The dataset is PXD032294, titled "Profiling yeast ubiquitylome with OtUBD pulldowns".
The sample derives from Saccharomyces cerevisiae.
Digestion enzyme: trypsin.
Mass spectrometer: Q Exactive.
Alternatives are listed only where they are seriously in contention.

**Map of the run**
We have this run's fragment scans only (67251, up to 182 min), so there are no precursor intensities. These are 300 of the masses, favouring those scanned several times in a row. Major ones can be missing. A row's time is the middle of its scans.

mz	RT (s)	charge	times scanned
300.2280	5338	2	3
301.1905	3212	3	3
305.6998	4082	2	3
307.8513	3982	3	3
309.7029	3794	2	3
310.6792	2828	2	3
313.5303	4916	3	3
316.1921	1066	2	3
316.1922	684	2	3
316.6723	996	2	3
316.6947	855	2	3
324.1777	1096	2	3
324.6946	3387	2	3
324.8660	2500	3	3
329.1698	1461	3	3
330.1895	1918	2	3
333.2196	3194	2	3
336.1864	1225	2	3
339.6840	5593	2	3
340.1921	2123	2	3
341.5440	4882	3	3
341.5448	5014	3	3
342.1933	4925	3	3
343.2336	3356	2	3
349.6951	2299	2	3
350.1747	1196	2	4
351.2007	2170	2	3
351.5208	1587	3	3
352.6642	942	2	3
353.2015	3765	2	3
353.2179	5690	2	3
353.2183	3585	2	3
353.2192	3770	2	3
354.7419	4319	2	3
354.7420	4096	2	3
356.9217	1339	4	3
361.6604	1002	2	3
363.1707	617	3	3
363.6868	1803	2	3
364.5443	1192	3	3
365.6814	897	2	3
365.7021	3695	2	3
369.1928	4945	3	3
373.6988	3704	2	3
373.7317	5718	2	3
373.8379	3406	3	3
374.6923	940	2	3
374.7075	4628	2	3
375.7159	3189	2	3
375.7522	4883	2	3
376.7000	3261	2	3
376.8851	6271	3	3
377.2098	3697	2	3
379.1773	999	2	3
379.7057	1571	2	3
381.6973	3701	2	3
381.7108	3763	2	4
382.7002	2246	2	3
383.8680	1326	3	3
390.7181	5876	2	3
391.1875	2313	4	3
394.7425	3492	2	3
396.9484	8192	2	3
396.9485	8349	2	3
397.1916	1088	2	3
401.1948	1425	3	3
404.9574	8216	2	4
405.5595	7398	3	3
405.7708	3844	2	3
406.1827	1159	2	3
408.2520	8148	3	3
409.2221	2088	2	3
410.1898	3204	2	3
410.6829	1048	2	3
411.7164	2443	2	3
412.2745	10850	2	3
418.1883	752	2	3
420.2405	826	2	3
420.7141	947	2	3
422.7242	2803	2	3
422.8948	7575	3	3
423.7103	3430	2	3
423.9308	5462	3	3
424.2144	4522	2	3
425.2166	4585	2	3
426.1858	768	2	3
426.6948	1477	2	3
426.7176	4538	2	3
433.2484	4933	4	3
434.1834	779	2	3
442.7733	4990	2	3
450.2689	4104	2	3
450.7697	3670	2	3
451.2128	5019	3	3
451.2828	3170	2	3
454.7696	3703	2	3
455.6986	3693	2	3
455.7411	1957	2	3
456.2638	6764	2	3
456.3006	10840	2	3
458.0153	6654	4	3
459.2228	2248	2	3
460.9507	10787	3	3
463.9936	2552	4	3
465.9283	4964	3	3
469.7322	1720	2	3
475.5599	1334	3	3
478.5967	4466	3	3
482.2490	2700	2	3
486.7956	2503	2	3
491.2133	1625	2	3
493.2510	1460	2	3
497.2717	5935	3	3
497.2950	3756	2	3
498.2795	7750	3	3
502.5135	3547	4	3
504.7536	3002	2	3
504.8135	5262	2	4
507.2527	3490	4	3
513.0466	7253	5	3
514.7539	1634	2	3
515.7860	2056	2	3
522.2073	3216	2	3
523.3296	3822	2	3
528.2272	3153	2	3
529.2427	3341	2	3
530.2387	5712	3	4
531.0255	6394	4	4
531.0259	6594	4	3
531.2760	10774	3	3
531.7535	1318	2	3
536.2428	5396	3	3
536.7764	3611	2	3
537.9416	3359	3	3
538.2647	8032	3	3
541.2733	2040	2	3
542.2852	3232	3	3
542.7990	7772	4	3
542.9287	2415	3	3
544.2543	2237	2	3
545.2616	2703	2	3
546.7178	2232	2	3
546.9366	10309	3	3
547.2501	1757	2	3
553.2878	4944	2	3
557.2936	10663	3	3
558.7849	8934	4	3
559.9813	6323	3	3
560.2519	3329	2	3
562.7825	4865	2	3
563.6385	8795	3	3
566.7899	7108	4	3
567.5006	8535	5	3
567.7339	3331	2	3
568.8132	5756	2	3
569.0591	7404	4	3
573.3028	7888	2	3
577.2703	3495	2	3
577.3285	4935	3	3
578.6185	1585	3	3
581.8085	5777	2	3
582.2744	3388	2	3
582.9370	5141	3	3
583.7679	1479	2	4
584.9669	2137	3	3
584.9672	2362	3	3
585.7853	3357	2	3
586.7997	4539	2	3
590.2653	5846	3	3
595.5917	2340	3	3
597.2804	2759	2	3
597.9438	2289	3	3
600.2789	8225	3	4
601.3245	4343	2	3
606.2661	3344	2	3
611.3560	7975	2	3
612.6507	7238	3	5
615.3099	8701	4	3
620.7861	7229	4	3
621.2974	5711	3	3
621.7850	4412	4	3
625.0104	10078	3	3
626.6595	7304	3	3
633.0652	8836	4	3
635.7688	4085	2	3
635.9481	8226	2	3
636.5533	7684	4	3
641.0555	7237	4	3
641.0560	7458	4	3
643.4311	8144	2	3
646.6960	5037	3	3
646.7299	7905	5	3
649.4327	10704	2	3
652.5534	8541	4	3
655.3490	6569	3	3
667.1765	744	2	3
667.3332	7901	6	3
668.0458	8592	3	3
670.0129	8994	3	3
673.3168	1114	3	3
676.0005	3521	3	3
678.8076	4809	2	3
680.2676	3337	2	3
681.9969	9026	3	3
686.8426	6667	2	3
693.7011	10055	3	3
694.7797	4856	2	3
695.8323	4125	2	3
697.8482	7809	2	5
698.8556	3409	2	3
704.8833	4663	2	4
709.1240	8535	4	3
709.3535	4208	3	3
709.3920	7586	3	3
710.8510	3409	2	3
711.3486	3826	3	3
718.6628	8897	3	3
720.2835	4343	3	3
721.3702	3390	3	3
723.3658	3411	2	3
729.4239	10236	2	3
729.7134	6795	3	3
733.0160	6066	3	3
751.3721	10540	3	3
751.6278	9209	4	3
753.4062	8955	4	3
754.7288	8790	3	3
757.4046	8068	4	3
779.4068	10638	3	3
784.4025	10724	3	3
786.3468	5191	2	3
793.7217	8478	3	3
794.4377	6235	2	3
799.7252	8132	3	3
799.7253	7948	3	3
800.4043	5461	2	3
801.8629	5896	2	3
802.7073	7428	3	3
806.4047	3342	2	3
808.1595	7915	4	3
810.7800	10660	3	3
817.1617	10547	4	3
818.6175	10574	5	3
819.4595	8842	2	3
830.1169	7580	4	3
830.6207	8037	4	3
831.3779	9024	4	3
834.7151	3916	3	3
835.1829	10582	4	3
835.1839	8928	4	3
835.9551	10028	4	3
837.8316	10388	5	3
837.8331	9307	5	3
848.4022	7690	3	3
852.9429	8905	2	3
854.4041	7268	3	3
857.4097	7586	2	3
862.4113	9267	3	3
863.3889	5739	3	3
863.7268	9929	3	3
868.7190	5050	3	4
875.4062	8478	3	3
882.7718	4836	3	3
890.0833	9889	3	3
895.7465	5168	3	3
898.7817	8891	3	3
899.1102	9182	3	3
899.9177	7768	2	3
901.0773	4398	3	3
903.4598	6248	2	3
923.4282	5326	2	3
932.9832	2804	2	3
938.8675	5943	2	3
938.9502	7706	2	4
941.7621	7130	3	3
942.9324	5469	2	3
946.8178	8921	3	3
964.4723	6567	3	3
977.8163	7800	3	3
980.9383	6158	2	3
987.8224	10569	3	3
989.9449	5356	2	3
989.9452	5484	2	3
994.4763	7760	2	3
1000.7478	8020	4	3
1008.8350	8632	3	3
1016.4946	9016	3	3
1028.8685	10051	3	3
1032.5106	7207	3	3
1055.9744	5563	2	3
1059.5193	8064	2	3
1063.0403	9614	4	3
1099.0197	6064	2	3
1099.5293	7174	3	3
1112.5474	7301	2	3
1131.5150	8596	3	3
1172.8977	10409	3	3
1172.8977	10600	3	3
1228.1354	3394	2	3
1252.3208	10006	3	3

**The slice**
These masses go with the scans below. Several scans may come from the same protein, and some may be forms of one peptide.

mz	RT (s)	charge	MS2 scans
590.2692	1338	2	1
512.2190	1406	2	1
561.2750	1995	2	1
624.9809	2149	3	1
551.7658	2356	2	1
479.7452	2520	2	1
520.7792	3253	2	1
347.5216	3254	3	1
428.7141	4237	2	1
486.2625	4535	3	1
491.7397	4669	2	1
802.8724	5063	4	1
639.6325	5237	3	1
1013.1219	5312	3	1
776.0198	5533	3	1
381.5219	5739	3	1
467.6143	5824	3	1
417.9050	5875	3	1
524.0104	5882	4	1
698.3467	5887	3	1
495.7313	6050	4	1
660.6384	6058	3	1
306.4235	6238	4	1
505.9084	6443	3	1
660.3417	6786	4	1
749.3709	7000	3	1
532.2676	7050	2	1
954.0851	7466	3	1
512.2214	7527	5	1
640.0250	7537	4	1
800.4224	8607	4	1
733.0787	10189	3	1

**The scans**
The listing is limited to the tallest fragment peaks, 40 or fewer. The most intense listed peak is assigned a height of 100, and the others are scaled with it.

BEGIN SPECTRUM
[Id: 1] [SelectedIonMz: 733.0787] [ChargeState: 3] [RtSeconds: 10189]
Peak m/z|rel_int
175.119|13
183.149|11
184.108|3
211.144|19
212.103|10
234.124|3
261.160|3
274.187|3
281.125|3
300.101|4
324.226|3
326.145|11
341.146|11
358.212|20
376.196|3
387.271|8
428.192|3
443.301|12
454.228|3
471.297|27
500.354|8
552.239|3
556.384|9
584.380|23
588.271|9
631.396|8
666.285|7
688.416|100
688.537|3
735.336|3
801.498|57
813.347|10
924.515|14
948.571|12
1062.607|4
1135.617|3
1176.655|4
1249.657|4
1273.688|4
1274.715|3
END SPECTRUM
Candidate sequences:
  IPIFLPNEPNNFIGMLLVR (99%)
Source protein: Protein MAM3 (MAM3, Q12296)
Ion assignments:
- y1, 175.119
- a2, 183.149
- int(PN-CO), 184.108
- b2, 211.144
- int(PN), 212.103
- int(IF), 261.160
- y2, 274.187
- b3, 324.226
- int(PNN), 326.145
- int(PNE), 341.146
- int(PIF), 358.212
- y3, 387.271
- a4, 443.301
- int(LPNE), 454.228
- b4, 471.297
- y4, 500.354
- int(PNEPN), 552.239
- a5, 556.384
- b5, 584.380
- y5, 631.396
- int(PNEPNN), 666.285
- y6, 688.416
- y7, 801.498
- b8, 924.515
- y8, 948.571
- y9, 1062.607
- b10, 1135.617
- y10, 1176.655
- b11, 1249.657

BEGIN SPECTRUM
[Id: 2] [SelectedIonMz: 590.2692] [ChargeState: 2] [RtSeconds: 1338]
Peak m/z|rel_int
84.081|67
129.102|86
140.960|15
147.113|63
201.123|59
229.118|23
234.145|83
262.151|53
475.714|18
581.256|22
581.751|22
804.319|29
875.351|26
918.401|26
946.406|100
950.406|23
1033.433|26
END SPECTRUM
Candidate sequences:
  RMEEEEAASK (90%)
Source protein: tRNA pseudouridine synthase 1 (PUS1, Q12211)
Ion assignments:
- Imm-K-NH3, 84.081
- y1-H2O, 129.102
- y1, 147.113
- y2, 234.145
- p-H2O^2, 581.256
- p-NH3^2, 581.751
- b6, 804.319
- b7, 875.351
- a8, 918.401
- b8, 946.406
- b9, 1033.433

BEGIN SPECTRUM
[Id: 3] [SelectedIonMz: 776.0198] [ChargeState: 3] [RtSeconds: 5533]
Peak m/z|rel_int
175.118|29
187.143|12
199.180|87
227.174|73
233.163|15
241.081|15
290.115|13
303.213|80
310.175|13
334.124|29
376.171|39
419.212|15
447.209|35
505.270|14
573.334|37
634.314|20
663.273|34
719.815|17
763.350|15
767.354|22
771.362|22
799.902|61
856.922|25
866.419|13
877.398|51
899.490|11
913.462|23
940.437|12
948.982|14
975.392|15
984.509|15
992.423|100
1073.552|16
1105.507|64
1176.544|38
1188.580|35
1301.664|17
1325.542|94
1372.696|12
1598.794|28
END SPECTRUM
Candidate sequences:
  (+42.01)-SEENLRPAYDDQVNEDVYK (60%)
  anything else (40%)
Source protein: tRNA pseudouridine synthase 1 (PUS1, Q12211), if the peptide is right
Ion assignments:
- b2-H2O, 241.081
- y2, 310.175
- y6, 767.354
- b6, 771.362
- y7, 866.419

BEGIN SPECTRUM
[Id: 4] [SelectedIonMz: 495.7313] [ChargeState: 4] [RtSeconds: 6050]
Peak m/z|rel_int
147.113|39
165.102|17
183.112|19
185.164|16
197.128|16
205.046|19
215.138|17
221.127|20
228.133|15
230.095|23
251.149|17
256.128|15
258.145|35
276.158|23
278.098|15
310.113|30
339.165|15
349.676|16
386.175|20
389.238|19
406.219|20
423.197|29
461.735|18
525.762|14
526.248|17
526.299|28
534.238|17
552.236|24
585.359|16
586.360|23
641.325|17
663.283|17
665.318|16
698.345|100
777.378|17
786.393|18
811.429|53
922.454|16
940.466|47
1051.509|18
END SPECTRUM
Candidate sequences:
  MC(+45.99)KPGTTFQELGDHIEK (99%)
Source protein: Methionine aminopeptidase 1 (MAP1, Q01662)
Ion assignments:
- y1, 147.113
- int(HI), 251.149
- int(PGT), 256.128
- y2-H2O, 258.145
- y2, 276.158
- int(C(+45.99)K), 278.098
- int(GDH), 310.113
- y6^2, 349.676
- y3, 389.238
- y7^2, 406.219
- int(LGDH), 423.197
- y8-H2O^2, 461.735
- y9-H2O^2, 525.762
- y4, 526.299
- y5, 641.325
- y6, 698.345
- y14-H2O^2, 777.378
- y14^2, 786.393
- y7, 811.429
- y8-H2O, 922.454
- y8, 940.466
- y9-NH3, 1051.509

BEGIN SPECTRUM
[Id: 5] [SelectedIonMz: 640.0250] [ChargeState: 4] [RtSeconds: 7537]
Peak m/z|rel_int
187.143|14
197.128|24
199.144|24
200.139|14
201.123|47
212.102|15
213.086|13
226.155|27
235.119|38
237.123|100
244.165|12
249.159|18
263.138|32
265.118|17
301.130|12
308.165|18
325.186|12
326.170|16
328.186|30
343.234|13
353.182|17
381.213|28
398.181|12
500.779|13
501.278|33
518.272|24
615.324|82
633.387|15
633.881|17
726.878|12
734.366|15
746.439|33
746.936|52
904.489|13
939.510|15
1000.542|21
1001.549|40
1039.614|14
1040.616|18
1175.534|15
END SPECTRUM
Candidate sequences:
  TYC(+45.99)GHGVGEFFHC(+45.99)SPNIPHYAK with an M+1 precursor (90%)
Source protein: Methionine aminopeptidase 1 (MAP1, Q01662)
Ion assignments:
- y2-H2O, 200.139
- y2-NH3, 201.123
- a2, 237.123
- b2, 265.118
- y5^2, 308.165
- int(PNI), 325.186
- y3, 381.213
- int(PHY), 398.181
- y4, 518.272
- y5, 615.324
- y8, 939.510
- y10, 1175.534

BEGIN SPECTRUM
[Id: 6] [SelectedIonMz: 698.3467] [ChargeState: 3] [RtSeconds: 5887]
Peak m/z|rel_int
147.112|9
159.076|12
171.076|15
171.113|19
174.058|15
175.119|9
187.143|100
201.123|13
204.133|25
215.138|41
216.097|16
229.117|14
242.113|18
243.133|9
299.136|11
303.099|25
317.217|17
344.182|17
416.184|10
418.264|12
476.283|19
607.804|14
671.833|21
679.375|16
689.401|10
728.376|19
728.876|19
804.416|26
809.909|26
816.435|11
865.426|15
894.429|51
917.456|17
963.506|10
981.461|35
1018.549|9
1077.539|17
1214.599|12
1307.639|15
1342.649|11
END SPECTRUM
Candidate sequences:
  ASTSQYLGAHNFHNFTLGK (99%)
Source protein: tRNA pseudouridine synthase 1 (PUS1, Q12211)
Ion assignments:
- y1, 147.112
- b2, 159.076
- y4-NH3^2, 201.123
- y2, 204.133
- b3-H2O, 242.113
- y3, 317.217
- y4, 418.264
- y10^2, 607.804
- y12^2, 671.833
- y6, 679.375
- y13^2, 728.376
- y13^2 isotope, 728.876
- y14^2, 809.909
- y7, 816.435
- y15-NH3^2, 865.426
- y16^2, 917.456
- y8, 963.506
- y9, 1077.539
- y10, 1214.599
- y12, 1342.649

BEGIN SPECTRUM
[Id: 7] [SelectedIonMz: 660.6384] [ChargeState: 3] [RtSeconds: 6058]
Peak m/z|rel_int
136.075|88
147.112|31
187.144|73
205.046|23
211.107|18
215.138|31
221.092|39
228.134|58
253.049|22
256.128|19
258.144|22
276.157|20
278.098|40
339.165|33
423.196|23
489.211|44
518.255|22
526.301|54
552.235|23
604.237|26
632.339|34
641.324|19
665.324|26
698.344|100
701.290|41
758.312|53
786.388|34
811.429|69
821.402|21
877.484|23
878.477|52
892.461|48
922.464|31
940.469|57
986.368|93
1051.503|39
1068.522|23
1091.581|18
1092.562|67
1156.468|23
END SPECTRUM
Same neutral mass as scan 4, at another charge and at about the same time. Recurring here: scan 4's y1, y2, y4, y5, y6, y7, y8 and y14^2.
Candidate sequences:
  MC(+45.99)KPGTTFQELGDHIEK (99%)
Source protein: Methionine aminopeptidase 1 (MAP1, Q01662)
Ion assignments:
- y1, 147.112
- a2, 253.049
- int(PGT), 256.128
- y2-H2O, 258.144
- y2, 276.157
- int(LGDH), 423.196
- y4, 526.301
- y5, 641.324
- y6, 698.344
- y14^2, 786.388
- y7, 811.429
- y8-H2O, 922.464
- y8, 940.469
- y9-NH3, 1051.503
- y9, 1068.522

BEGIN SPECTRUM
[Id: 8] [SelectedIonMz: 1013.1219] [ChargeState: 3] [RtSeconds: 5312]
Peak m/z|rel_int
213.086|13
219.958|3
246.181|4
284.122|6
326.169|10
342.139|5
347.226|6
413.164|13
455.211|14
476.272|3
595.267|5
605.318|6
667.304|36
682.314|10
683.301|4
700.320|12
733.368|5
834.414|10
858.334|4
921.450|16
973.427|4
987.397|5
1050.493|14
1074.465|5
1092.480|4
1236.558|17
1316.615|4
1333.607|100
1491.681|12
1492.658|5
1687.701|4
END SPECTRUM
Candidate sequences:
  NSSATGSIGSETPDLEGTPGEESTQEETVK (90%)
Source protein: Binder of USO1 and GRH1 protein 1 (BUG1, Q12191)
Ion assignments:
- int(PD), 213.086
- y2, 246.181
- int(PGE), 284.122
- int(PDL), 326.169
- b4-H2O, 342.139
- y3, 347.226
- int(PGEE), 413.164
- int(PDLE), 455.211
- y4, 476.272
- y5, 605.318
- y12^2, 667.304
- b8-H2O, 700.320
- y6, 733.368
- y7, 834.414
- y8, 921.450
- b11-H2O, 973.427
- y9, 1050.493
- b12-H2O, 1074.465
- b12, 1092.480
- y11, 1236.558
- y12, 1333.607
- y14, 1491.681

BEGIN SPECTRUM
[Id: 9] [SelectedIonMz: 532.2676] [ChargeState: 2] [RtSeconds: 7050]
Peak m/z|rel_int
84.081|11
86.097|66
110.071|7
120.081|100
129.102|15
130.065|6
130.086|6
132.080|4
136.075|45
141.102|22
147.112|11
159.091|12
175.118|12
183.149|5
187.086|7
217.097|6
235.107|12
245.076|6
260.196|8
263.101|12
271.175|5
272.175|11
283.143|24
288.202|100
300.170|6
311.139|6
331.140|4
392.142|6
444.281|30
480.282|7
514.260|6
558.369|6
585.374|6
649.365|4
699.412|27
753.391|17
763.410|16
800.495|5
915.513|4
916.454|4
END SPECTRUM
Candidate sequences:
  FYSWGYLK (99%)
Source protein: SCF-associated factor 1 (SAF1, P38352)
Ion assignments:
- Imm-K-NH3, 84.081
- Imm-L/I, 86.097
- Imm-F, 120.081
- y1-H2O, 129.102
- y1-NH3, 130.086
- Imm-Y, 136.075
- y1, 147.112
- Imm-W, 159.091
- y2, 260.196
- a2, 283.143
- b2, 311.139
- int(SWG), 331.140
- y4, 480.282
- y6, 753.391
- y7, 916.454

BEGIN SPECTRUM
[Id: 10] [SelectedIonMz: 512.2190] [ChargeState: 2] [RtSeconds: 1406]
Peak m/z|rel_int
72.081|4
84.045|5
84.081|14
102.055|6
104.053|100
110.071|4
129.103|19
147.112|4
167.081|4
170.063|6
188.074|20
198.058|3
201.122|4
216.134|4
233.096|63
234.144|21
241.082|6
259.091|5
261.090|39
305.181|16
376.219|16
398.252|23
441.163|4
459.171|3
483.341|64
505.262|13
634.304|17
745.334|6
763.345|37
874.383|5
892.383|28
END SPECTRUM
Candidate sequences:
  MEEEEAASK (99%)
Source protein: tRNA pseudouridine synthase 1 (PUS1, Q12211)
Ion assignments:
- Imm-E-H2O, 84.045
- Imm-K-NH3, 84.081
- Imm-E, 102.055
- Imm-M, 104.053
- y1-H2O, 129.103
- y1, 147.112
- y2-H2O, 216.134
- a2, 233.096
- y2, 234.144
- int(EE-H2O), 241.082
- int(EE), 259.091
- b2, 261.090
- y3, 305.181
- y4, 376.219
- int(EEEA), 459.171
- y5, 505.262
- y6, 634.304
- y7-H2O, 745.334
- y7, 763.345
- y8-H2O, 874.383
- y8, 892.383

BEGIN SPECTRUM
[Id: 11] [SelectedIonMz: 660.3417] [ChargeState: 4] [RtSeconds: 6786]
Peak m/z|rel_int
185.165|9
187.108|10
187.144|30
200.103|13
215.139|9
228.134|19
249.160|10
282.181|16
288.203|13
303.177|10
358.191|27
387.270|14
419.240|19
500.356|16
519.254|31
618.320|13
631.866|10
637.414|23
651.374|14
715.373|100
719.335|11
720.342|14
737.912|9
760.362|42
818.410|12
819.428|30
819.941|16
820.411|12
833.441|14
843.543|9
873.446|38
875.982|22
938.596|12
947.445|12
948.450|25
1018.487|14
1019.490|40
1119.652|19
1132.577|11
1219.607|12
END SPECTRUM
Candidate sequences:
  RYVPEDIPKPDWAANGLPVSEQR with an M+1 precursor (85%)
  anything else (15%)
Source protein: Methionine aminopeptidase 1 (MAP1, Q01662)
Ion assignments:
- y2, 303.177
- y6^2, 358.191
- b3, 419.240
- y4, 519.254
- y5, 618.320
- y6, 715.373
- b6, 760.362
- b7, 873.446

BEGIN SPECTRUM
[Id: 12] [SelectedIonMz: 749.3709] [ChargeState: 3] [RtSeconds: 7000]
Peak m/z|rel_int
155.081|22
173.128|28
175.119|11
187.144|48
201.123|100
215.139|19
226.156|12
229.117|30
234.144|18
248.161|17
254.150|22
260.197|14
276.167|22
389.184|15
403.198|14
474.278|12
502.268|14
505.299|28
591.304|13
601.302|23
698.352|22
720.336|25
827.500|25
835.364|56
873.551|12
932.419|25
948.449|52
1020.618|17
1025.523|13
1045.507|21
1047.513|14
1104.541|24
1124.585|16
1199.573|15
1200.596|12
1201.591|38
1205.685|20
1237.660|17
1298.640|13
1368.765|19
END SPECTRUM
Candidate sequences:
  DIEESKTELPGVLDEDLESK (99%)
Source protein: tRNA pseudouridine synthase 1 (PUS1, Q12211)
Ion assignments:
- int(PG), 155.081
- a2, 201.123
- b2, 229.117
- y2, 234.144
- int(PGV), 254.150
- y5, 591.304
- y11^2, 601.302
- y6, 720.336
- y7, 835.364
- b8, 932.419
- y8, 948.449
- b9, 1045.507
- y9, 1047.513
- y10, 1104.541
- b11, 1199.573
- y11, 1201.591
- b12, 1298.640

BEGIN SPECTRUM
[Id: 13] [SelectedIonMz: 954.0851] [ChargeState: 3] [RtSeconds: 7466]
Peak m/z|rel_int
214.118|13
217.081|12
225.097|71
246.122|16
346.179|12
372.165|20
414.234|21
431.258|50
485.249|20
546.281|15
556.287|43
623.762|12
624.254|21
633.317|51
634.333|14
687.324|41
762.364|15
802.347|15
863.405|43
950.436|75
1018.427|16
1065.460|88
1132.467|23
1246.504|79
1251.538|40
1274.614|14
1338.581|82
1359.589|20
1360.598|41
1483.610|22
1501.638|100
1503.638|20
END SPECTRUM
Candidate sequences:
  SHFLAMDTDNNIYSWDSTESDQGVK (99%)
Source protein: SCF-associated factor 1 (SAF1, P38352)
Ion assignments:
- int(DT), 217.081
- b2, 225.097
- b3, 372.165
- y4-NH3, 414.234
- y4, 431.258
- b4, 485.249
- y5, 546.281
- b5, 556.287
- b11^2, 623.762
- y6, 633.317
- b6, 687.324
- y7, 762.364
- b7, 802.347
- y8, 863.405
- y9, 950.436
- b9, 1018.427
- y10, 1065.460
- b10, 1132.467
- b11, 1246.504
- y11, 1251.538
- y12, 1338.581
- b12, 1359.589
- y13-H2O, 1483.610
- y13, 1501.638

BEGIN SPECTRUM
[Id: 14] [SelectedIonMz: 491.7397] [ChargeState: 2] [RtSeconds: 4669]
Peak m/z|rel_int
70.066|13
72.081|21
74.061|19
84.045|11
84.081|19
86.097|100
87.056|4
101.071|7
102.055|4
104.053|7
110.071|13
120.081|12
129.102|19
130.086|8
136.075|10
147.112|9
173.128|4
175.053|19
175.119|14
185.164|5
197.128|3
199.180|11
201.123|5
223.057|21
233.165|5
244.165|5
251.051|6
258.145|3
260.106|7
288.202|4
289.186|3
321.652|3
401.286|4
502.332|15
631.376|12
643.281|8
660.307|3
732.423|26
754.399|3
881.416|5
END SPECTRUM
Candidate sequences:
  TC(+45.99)TETILR (99%)
Source protein: SCF-associated factor 1 (SAF1, P38352)
Ion assignments:
- a1, 74.061
- Imm-E-H2O, 84.045
- Imm-L/I, 86.097
- Imm-E, 102.055
- y1, 175.119
- a2, 223.057
- b2, 251.051
- y2, 288.202
- y3, 401.286
- y4, 502.332
- y5, 631.376
- y6, 732.423
- y7, 881.416

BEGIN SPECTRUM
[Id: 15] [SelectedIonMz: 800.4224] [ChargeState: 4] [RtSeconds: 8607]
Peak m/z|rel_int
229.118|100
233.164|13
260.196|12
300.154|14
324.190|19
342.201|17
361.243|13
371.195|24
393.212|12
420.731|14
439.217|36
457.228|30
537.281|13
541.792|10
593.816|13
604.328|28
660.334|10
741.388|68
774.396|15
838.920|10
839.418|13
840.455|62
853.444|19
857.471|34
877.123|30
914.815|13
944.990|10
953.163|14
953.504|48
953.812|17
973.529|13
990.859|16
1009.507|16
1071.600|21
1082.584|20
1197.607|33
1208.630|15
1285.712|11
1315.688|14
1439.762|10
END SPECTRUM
Candidate sequences:
  EVLDIAAAHVRPGITTDELDEIVHNETIK (99%)
Source protein: Methionine aminopeptidase 1 (MAP1, Q01662)
Ion assignments:
- b2, 229.118
- y2, 260.196
- int(DIA), 300.154
- b3-H2O, 324.190
- b3, 342.201
- y3, 361.243
- y6^2, 371.195
- y7^2, 420.731
- b4-H2O, 439.217
- b4, 457.228
- y9^2, 541.792
- y5, 604.328
- y6, 741.388
- y7, 840.455
- y23^3, 853.444
- y24^3, 877.123
- y25^3, 914.815
- b18^2, 944.990
- y26^3, 953.163
- y27^3, 990.859
- y9, 1082.584
- y10, 1197.607
- y21^2, 1208.630

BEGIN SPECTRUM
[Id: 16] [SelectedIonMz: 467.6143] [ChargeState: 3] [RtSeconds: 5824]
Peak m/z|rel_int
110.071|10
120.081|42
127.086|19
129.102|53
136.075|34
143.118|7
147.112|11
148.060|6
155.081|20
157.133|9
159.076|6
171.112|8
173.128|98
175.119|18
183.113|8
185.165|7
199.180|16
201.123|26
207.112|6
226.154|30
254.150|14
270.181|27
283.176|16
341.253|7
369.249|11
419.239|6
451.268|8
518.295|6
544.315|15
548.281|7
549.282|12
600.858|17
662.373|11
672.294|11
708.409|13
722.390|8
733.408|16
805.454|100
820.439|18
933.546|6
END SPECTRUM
Candidate sequences:
  SLIGPKPGSILYR (99%)
Source protein: tRNA pseudouridine synthase 1 (PUS1, Q12211)
Ion assignments:
- int(GP-CO), 127.086
- Imm-Y, 136.075
- int(IG-CO), 143.118
- int(GP), 155.081
- int(IG), 171.112
- a2, 173.128
- y1, 175.119
- b2-H2O, 183.113
- b2, 201.123
- int(PK), 226.154
- int(GPK), 283.176
- b9^2, 419.239
- y3, 451.268
- y10^2, 544.315
- y11^2, 600.858
- y6, 708.409
- y7, 805.454
- y8, 933.546

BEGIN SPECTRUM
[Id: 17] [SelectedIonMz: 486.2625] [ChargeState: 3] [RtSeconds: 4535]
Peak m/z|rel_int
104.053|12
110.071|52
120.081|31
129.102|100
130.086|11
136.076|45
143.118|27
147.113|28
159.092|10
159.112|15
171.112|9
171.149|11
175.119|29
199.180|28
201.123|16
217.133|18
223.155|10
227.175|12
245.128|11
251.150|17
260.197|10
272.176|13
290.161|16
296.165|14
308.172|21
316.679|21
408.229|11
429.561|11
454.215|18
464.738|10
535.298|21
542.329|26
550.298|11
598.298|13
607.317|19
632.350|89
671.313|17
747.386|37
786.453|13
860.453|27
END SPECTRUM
Candidate sequences:
  GLHLEM(+15.99)KPFNVR (99%)
Source protein: NADPH-dependent 1-acyldihydroxyacetone phosphate reductase (AYR1, P40471)
Ion assignments:
- Imm-M, 104.053
- Imm-H, 110.071
- Imm-F, 120.081
- a2, 143.118
- b2, 171.112
- y1, 175.119
- b3-H2O, 290.161
- b3, 308.172
- y5^2, 316.679
- y10^3, 429.561
- y4, 535.298
- b5, 550.298
- y5, 632.350

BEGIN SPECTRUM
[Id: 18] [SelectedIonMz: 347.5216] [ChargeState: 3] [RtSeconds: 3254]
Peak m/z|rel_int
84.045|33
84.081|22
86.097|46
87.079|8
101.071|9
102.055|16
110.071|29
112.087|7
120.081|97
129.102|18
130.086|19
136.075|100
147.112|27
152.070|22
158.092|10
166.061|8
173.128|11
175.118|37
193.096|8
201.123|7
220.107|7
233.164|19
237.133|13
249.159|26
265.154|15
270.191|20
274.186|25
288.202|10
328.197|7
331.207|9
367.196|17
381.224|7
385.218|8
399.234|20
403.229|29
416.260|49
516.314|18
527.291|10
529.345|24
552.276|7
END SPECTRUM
Candidate sequences:
  RLEQFGYK (99%)
Source protein: tRNA pseudouridine synthase 1 (PUS1, Q12211)
Ion assignments:
- Imm-E-H2O, 84.045
- Imm-K-NH3, 84.081
- Imm-L/I, 86.097
- Imm-Q, 101.071
- Imm-E, 102.055
- Imm-R-NH3, 112.087
- Imm-F, 120.081
- y1-H2O, 129.102
- y1-NH3, 130.086
- Imm-Y, 136.075
- y1, 147.112
- b2, 270.191
- y3, 367.196
- b3-H2O, 381.224
- b3, 399.234
- b4, 527.291

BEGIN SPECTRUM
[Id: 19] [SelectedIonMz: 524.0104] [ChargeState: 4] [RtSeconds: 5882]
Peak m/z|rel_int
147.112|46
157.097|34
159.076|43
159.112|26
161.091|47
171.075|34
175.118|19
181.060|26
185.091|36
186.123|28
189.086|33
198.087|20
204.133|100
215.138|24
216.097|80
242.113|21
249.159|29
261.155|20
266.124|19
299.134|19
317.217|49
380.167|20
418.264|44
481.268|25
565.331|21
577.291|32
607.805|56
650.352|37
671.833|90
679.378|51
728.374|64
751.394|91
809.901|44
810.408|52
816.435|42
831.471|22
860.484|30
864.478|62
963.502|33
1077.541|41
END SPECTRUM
Same neutral mass as scan 6, in a different charge state and at about the same time. Shared peaks include that scan's y6, y7, y8, y9, y10^2, y12^2, y13^2 and y14^2.
Candidate sequences:
  ASTSQYLGAHNFHNFTLGK (99%)
Source protein: tRNA pseudouridine synthase 1 (PUS1, Q12211)
Ion assignments:
- y1, 147.112
- b2, 159.076
- y3^2, 159.112
- int(ST-CO), 161.091
- int(ST-H2O), 171.075
- y2-H2O, 186.123
- int(ST), 189.086
- int(SQ-H2O), 198.087
- y2, 204.133
- int(TL), 215.138
- int(SQ), 216.097
- b3-H2O, 242.113
- int(GAH), 266.124
- y3, 317.217
- int(GAHN), 380.167
- y4, 418.264
- y5, 565.331
- y10^2, 607.805
- y12^2, 671.833
- y6, 679.378
- y13^2, 728.374
- y14^2, 809.901
- y14^2 isotope, 810.408
- y7, 816.435
- y8, 963.502
- y9, 1077.541

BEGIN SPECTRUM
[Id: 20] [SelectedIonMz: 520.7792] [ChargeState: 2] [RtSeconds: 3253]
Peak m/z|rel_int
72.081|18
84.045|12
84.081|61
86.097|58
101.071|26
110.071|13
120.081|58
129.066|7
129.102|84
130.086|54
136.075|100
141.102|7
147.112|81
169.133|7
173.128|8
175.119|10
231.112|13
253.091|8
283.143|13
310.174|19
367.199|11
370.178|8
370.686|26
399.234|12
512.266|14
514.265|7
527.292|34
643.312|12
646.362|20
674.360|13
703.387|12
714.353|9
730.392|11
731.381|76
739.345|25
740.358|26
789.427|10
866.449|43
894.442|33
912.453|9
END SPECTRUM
The same neutral mass as scan 18, in a different charge state and at about the same time. The peaks in common include that scan's b3, b4, y1 and y3.
Candidate sequences:
  RLEQFGYK (99%)
Source protein: tRNA pseudouridine synthase 1 (PUS1, Q12211)
Ion assignments:
- Imm-E-H2O, 84.045
- Imm-K-NH3, 84.081
- Imm-L/I, 86.097
- Imm-Q, 101.071
- Imm-F, 120.081
- y1-H2O, 129.102
- y1-NH3, 130.086
- Imm-Y, 136.075
- y1, 147.112
- y2, 310.174
- y3, 367.199
- b3, 399.234
- p-NH3^2, 512.266
- y4, 514.265
- b4, 527.292
- a5, 646.362
- b5, 674.360
- a6, 703.387
- b6-NH3, 714.353
- b6, 731.381
- a7, 866.449
- b7, 894.442

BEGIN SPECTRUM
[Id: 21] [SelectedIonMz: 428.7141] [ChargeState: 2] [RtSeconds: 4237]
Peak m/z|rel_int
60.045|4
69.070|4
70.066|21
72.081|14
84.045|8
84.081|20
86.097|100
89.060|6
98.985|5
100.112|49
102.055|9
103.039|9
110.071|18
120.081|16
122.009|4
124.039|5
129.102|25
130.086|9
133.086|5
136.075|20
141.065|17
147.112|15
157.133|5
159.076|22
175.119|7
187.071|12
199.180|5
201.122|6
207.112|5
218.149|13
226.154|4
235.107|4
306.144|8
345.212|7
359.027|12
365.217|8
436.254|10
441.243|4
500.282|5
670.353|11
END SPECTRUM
Candidate sequences:
  GESFAFAK (99%)
Source protein: SCF-associated factor 1 (SAF1, P38352)
Ion assignments:
- Imm-S, 60.045
- Imm-E-H2O, 84.045
- Imm-K-NH3, 84.081
- Imm-E, 102.055
- Imm-F, 120.081
- y1-H2O, 129.102
- y1-NH3, 130.086
- y1, 147.112
- a2, 159.076
- b2, 187.071
- y2-NH3, 201.122
- y2, 218.149
- int(SFA), 306.144
- y3, 365.217
- y4, 436.254
- y6, 670.353

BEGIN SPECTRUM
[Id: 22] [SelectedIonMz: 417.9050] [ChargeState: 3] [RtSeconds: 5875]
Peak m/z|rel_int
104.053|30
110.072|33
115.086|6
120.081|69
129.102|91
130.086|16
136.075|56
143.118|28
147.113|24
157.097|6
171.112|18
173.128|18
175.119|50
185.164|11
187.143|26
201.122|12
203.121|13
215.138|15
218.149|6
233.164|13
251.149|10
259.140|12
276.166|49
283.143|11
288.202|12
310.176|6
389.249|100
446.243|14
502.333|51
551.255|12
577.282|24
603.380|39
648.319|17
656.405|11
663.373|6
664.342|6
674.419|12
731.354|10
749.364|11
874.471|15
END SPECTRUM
Candidate sequences:
  KMVSMATLITR with an M+1 precursor (99%)
Source protein: tRNA pseudouridine synthase 1 (PUS1, Q12211)
Ion assignments:
- Imm-M, 104.053
- y1, 175.119
- int(TL-CO), 187.143
- int(TL), 215.138
- y2-NH3, 259.140
- y2, 276.166
- y3, 389.249
- b4, 446.243
- y4, 502.333
- b5, 577.282
- y5, 603.380
- b6, 648.319
- y6-H2O, 656.405
- y6, 674.419
- b7-H2O, 731.354
- b7, 749.364
- y8-H2O, 874.471

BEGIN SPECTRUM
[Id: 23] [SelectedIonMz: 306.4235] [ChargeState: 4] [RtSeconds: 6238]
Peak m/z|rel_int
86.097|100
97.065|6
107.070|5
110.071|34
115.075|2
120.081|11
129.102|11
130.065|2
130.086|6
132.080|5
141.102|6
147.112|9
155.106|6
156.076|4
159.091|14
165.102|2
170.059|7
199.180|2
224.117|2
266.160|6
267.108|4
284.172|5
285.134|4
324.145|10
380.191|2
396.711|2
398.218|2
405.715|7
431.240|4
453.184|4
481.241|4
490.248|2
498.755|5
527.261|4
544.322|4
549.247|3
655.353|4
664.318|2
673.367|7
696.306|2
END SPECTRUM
Candidate sequences:
  ILWHELFHK (99%)
Source protein: SCF-associated factor 1 (SAF1, P38352)
Ion assignments:
- Imm-L/I, 86.097
- Imm-H, 110.071
- Imm-F, 120.081
- y1-H2O, 129.102
- y1-NH3, 130.086
- y1, 147.112
- Imm-W, 159.091
- a2, 199.180
- y2-H2O, 266.160
- int(HE), 267.108
- y2, 284.172
- int(FH), 285.134
- int(WH), 324.145
- int(HEL), 380.191
- y6-H2O^2, 396.711
- int(LFH), 398.218
- y6^2, 405.715
- y3, 431.240
- int(WHE), 453.184
- y7-NH3^2, 490.248
- y7^2, 498.755
- int(HELF), 527.261
- y4, 544.322
- y5-H2O, 655.353
- y5, 673.367

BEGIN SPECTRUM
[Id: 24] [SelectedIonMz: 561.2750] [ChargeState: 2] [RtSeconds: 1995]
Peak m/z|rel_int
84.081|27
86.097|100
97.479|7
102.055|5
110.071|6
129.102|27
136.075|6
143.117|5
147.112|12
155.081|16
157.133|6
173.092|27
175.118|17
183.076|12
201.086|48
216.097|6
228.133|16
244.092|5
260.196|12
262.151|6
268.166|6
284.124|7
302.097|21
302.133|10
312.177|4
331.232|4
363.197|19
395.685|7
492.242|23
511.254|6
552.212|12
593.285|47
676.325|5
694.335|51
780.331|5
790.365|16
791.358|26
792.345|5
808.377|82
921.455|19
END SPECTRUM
Candidate sequences:
  EALNTTETSR (99%)
Source protein: Methionine aminopeptidase 1 (MAP1, Q01662)
Ion assignments:
- Imm-L/I, 86.097
- a1, 102.055
- a2, 173.092
- y1, 175.118
- b2-H2O, 183.076
- b2, 201.086
- int(NT), 216.097
- int(LN), 228.133
- y2, 262.151
- y3, 363.197
- y7-H2O^2, 395.685
- y4, 492.242
- b5-H2O, 511.254
- y5, 593.285
- y6-H2O, 676.325
- y6, 694.335
- y7-H2O, 790.365
- y7-NH3, 791.358
- y7, 808.377
- y8, 921.455

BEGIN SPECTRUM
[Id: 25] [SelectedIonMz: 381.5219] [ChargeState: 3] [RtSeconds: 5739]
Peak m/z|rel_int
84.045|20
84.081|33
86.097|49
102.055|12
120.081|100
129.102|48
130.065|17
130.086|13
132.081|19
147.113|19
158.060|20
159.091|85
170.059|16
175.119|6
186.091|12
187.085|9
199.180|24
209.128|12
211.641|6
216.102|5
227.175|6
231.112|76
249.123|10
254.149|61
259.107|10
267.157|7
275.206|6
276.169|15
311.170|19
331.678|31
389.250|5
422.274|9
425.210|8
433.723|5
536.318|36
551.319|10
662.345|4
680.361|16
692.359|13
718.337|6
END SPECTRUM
Candidate sequences:
  EFWEEFKK (99%)
Source protein: tRNA pseudouridine synthase 1 (PUS1, Q12211)
Ion assignments:
- Imm-E-H2O, 84.045
- Imm-K-NH3, 84.081
- a1, 102.055
- Imm-F, 120.081
- y1-H2O, 129.102
- y1-NH3, 130.086
- y1, 147.113
- Imm-W, 159.091
- y3^2, 211.641
- a2, 249.123
- b2-H2O, 259.107
- y4-H2O^2, 267.157
- y2, 275.206
- y5-H2O^2, 331.678
- y3, 422.274
- y6-NH3^2, 425.210
- y6^2, 433.723
- y4, 551.319
- y5-H2O, 662.345
- y5, 680.361

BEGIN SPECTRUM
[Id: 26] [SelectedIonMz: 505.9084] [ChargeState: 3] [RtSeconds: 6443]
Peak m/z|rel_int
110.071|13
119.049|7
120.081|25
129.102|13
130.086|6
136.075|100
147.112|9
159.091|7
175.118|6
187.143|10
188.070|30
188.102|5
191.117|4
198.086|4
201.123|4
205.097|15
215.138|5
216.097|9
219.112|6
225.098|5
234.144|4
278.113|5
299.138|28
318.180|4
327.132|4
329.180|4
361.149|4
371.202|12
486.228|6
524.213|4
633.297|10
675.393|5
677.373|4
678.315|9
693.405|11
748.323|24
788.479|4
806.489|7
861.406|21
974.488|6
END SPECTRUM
Candidate sequences:
  YYNTLLDFDHSK (99%)
Source protein: SCF-associated factor 1 (SAF1, P38352)
Ion assignments:
- Imm-H, 110.071
- Imm-F, 120.081
- y1-H2O, 129.102
- y1-NH3, 130.086
- Imm-Y, 136.075
- y1, 147.112
- int(TL-CO), 187.143
- int(NT-CO), 188.102
- int(NT-H2O), 198.086
- int(TL), 215.138
- int(NT), 216.097
- int(HS), 225.098
- y2, 234.144
- int(YN), 278.113
- a2, 299.138
- b2, 327.132
- int(NTL), 329.180
- y3, 371.202
- y4, 486.228
- b4-H2O, 524.213
- y5, 633.297
- y6, 748.323
- y7, 861.406
- y8, 974.488

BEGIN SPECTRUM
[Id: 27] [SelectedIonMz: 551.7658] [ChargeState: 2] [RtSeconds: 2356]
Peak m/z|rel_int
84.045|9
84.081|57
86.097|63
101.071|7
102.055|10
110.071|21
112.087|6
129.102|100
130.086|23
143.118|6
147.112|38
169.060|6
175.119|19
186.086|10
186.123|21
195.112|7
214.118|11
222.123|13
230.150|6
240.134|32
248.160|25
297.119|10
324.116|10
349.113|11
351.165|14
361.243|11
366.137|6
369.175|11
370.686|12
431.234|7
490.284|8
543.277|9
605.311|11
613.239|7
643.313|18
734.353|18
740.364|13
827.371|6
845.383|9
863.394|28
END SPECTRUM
Candidate sequences:
  (-17.03)-QKEEDELTK (99%)
Source protein: Binder of USO1 and GRH1 protein 1 (BUG1, Q12191)
Ion assignments:
- a1, 84.045
- Imm-K-NH3, 84.081
- Imm-L/I, 86.097
- Imm-Q, 101.071
- Imm-E, 102.055
- y1-H2O, 129.102
- y1-NH3, 130.086
- y1, 147.112
- b2-H2O, 222.123
- y2-H2O, 230.150
- b2, 240.134
- y2, 248.160
- b3-H2O, 351.165
- y3, 361.243
- b3, 369.175
- y4, 490.284
- y5, 605.311
- b5, 613.239
- y6, 734.353
- y7-H2O, 845.383
- y7, 863.394

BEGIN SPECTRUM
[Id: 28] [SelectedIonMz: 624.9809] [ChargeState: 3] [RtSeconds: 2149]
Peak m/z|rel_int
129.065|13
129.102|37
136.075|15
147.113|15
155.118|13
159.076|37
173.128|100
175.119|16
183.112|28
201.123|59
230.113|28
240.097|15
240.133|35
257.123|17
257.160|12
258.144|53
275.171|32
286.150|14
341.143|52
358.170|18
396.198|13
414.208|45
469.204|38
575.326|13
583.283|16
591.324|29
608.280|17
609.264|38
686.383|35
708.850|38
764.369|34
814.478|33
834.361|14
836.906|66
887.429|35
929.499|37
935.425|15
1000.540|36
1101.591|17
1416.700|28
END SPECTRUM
Candidate sequences:
  VTGAQGEETADKSGPAVQK (99%)
Source protein: tRNA pseudouridine synthase 1 (PUS1, Q12211)
Ion assignments:
- int(GA), 129.065
- y1-H2O, 129.102
- y1, 147.113
- int(TG), 159.076
- a2, 173.128
- b2-H2O, 183.112
- b2, 201.123
- int(TGA), 230.113
- b3-H2O, 240.133
- int(GAQ), 257.123
- y2-H2O, 257.160
- b3, 258.144
- y2, 275.171
- int(TGAQ), 358.170
- y7, 686.383
- y14^2, 708.850
- y15-NH3^2, 764.369
- y8, 814.478
- y17^2, 836.906
- y18^2, 887.429
- y9, 929.499
- y10, 1000.540
- y11, 1101.591
- y14, 1416.700

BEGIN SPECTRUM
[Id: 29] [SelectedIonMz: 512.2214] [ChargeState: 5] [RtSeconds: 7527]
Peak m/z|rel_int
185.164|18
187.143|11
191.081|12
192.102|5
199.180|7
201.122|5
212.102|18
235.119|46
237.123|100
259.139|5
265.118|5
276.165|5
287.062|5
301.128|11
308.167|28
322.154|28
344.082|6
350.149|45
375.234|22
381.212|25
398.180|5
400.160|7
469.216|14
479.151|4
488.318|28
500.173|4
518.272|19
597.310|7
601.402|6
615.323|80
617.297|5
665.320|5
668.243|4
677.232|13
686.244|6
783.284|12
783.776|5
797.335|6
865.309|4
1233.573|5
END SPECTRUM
Candidate sequences:
  TYC(+45.99)GHGVGEFFHC(+45.99)SPNIPHYAK with an M+1 precursor (60%)
  anything else (40%)
Source protein: Methionine aminopeptidase 1 (MAP1, Q01662), if the peptide is right
Ion assignments:
- y2-NH3, 201.122
- int(PN), 212.102
- int(PH), 235.119
- a2, 237.123
- b2, 265.118
- int(HC(+45.99)), 287.062
- int(HY), 301.128
- y5^2, 308.167
- int(C(+45.99)GH), 344.082
- y3, 381.212
- int(PHY), 398.180
- int(PHYA), 469.216
- y4, 518.272
- y5, 615.323

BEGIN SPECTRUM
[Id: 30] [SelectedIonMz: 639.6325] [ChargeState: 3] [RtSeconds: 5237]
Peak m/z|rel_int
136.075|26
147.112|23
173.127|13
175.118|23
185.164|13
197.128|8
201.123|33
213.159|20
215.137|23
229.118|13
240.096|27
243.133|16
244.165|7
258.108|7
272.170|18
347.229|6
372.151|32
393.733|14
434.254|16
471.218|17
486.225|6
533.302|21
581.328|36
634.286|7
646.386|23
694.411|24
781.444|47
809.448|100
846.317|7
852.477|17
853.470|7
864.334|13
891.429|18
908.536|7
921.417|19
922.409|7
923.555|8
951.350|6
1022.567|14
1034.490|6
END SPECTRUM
Candidate sequences:
  SDDRESSSSNASLFSSIK (99%)
Source protein: Protein MAM3 (MAM3, Q12296)
Ion assignments:
- y1, 147.112
- y3, 347.229
- y4, 434.254
- y5, 581.328
- y6, 694.411
- y7, 781.444
- b8-H2O, 846.317
- y8, 852.477
- b8, 864.334
- b9, 951.350

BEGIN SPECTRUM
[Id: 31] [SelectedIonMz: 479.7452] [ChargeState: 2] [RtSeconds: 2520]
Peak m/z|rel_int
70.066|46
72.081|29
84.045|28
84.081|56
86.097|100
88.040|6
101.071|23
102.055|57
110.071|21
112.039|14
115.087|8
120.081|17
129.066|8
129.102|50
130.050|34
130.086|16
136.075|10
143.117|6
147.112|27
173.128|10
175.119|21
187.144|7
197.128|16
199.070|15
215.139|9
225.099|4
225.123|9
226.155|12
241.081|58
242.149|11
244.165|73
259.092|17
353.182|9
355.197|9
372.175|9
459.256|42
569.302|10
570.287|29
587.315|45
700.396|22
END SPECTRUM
Candidate sequences:
  (+42.01)-SELQSQPK (99%)
Source protein: NADPH-dependent 1-acyldihydroxyacetone phosphate reductase (AYR1, P40471)
Ion assignments:
- Imm-P, 70.066
- Imm-E-H2O, 84.045
- Imm-K-NH3, 84.081
- Imm-L/I, 86.097
- Imm-Q, 101.071
- a1, 102.055
- y1-H2O, 129.102
- b1, 130.050
- y1-NH3, 130.086
- y1, 147.112
- y2-H2O, 226.155
- b2-H2O, 241.081
- int(LQ), 242.149
- y2, 244.165
- b2, 259.092
- y3-NH3, 355.197
- b3, 372.175
- y4, 459.256
- y5-H2O, 569.302
- y5-NH3, 570.287
- y5, 587.315
- y6, 700.396

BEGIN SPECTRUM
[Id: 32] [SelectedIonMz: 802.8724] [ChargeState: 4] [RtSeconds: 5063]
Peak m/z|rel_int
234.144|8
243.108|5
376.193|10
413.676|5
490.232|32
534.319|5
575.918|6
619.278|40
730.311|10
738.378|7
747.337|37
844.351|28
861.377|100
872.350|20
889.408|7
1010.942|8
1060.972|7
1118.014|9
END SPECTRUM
Candidate sequences:
  TIIGPAKDWDESKSEYGNENINQENSNR (90%)
Source protein: Protein MAM3 (MAM3, Q12296)
Ion assignments:
- int(NQ), 243.108
- y3, 376.193
- y4, 490.232
- y5, 619.278
- y6-NH3, 730.311
- y6, 747.337
- y7-NH3, 844.351
- y7, 861.377
- b20^2, 1118.014

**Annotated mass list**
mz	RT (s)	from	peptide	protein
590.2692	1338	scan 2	RMEEEEAASK	PUS1
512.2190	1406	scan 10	MEEEEAASK	PUS1
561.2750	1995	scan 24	EALNTTETSR	MAP1
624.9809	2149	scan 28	VTGAQGEETADKSGPAVQK	PUS1
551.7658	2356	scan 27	(-17.03)-QKEEDELTK	BUG1
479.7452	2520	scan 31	(+42.01)-SELQSQPK	AYR1
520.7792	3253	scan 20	RLEQFGYK	PUS1
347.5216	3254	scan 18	RLEQFGYK	PUS1
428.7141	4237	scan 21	GESFAFAK	SAF1
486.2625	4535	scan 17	GLHLEM(+15.99)KPFNVR	AYR1
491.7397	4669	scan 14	TC(+45.99)TETILR	SAF1
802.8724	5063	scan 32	TIIGPAKDWDESKSEYGNENINQENSNR	MAM3
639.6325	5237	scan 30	SDDRESSSSNASLFSSIK	MAM3
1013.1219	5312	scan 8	NSSATGSIGSETPDLEGTPGEESTQEETVK	BUG1
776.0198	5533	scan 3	(+42.01)-SEENLRPAYDDQVNEDVYK (uncertain)	PUS1, if the peptide is right
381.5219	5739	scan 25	EFWEEFKK	PUS1
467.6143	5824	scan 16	SLIGPKPGSILYR	PUS1
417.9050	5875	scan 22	KMVSMATLITR with an M+1 precursor	PUS1
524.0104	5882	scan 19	ASTSQYLGAHNFHNFTLGK	PUS1
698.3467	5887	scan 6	ASTSQYLGAHNFHNFTLGK	PUS1
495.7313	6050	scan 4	MC(+45.99)KPGTTFQELGDHIEK	MAP1
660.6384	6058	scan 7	MC(+45.99)KPGTTFQELGDHIEK	MAP1
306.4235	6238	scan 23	ILWHELFHK	SAF1
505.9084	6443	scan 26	YYNTLLDFDHSK	SAF1
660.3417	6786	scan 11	RYVPEDIPKPDWAANGLPVSEQR with an M+1 precursor	MAP1
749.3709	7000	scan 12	DIEESKTELPGVLDEDLESK	PUS1
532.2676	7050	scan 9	FYSWGYLK	SAF1
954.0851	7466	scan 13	SHFLAMDTDNNIYSWDSTESDQGVK	SAF1
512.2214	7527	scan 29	TYC(+45.99)GHGVGEFFHC(+45.99)SPNIPHYAK with an M+1 precursor (uncertain)	MAP1, if the peptide is right
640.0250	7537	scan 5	TYC(+45.99)GHGVGEFFHC(+45.99)SPNIPHYAK with an M+1 precursor	MAP1
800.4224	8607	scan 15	EVLDIAAAHVRPGITTDELDEIVHNETIK	MAP1
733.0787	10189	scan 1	IPIFLPNEPNNFIGMLLVR	MAM3

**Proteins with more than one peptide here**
- Scans 1, 30 and 32: 3 peptides of Protein MAM3 (MAM3, Q12296). These scans cover residues 290-308 and 624-669 of its 706 residues.
- Scans 2, 6, 10, 12, 16, 18, 19, 20, 22, 25 and 28: 9 peptides of tRNA pseudouridine synthase 1 (PUS1, Q12211). These scans cover residues 198-238, 299-317, 363-373, 413-420, 466-484 and 513-522 of its 544 residues. Scan 3 may belong here too.
- Scans 4, 5, 7, 11, 15 and 24: 5 peptides of Methionine aminopeptidase 1 (MAP1, Q01662). These scans cover residues 98-120, 147-175, 244-253, 262-278 and 290-311 of its 387 residues. Scan 29 may belong here too.
- Scans 8 and 27: 2 peptides of Binder of USO1 and GRH1 protein 1 (BUG1, Q12191). These scans cover residues 40-69 and 194-202 of its 341 residues.
- Scans 9, 13, 14, 21, 23 and 26: 6 peptides of SCF-associated factor 1 (SAF1, P38352). These scans cover residues 41-61, 83-90, 111-118, 374-398 and 443-450 of its 637 residues.
- Scans 17 and 31: 2 peptides of NADPH-dependent 1-acyldihydroxyacetone phosphate reductase (AYR1, P40471). These scans cover residues 2-9 and 170-181 of its 297 residues.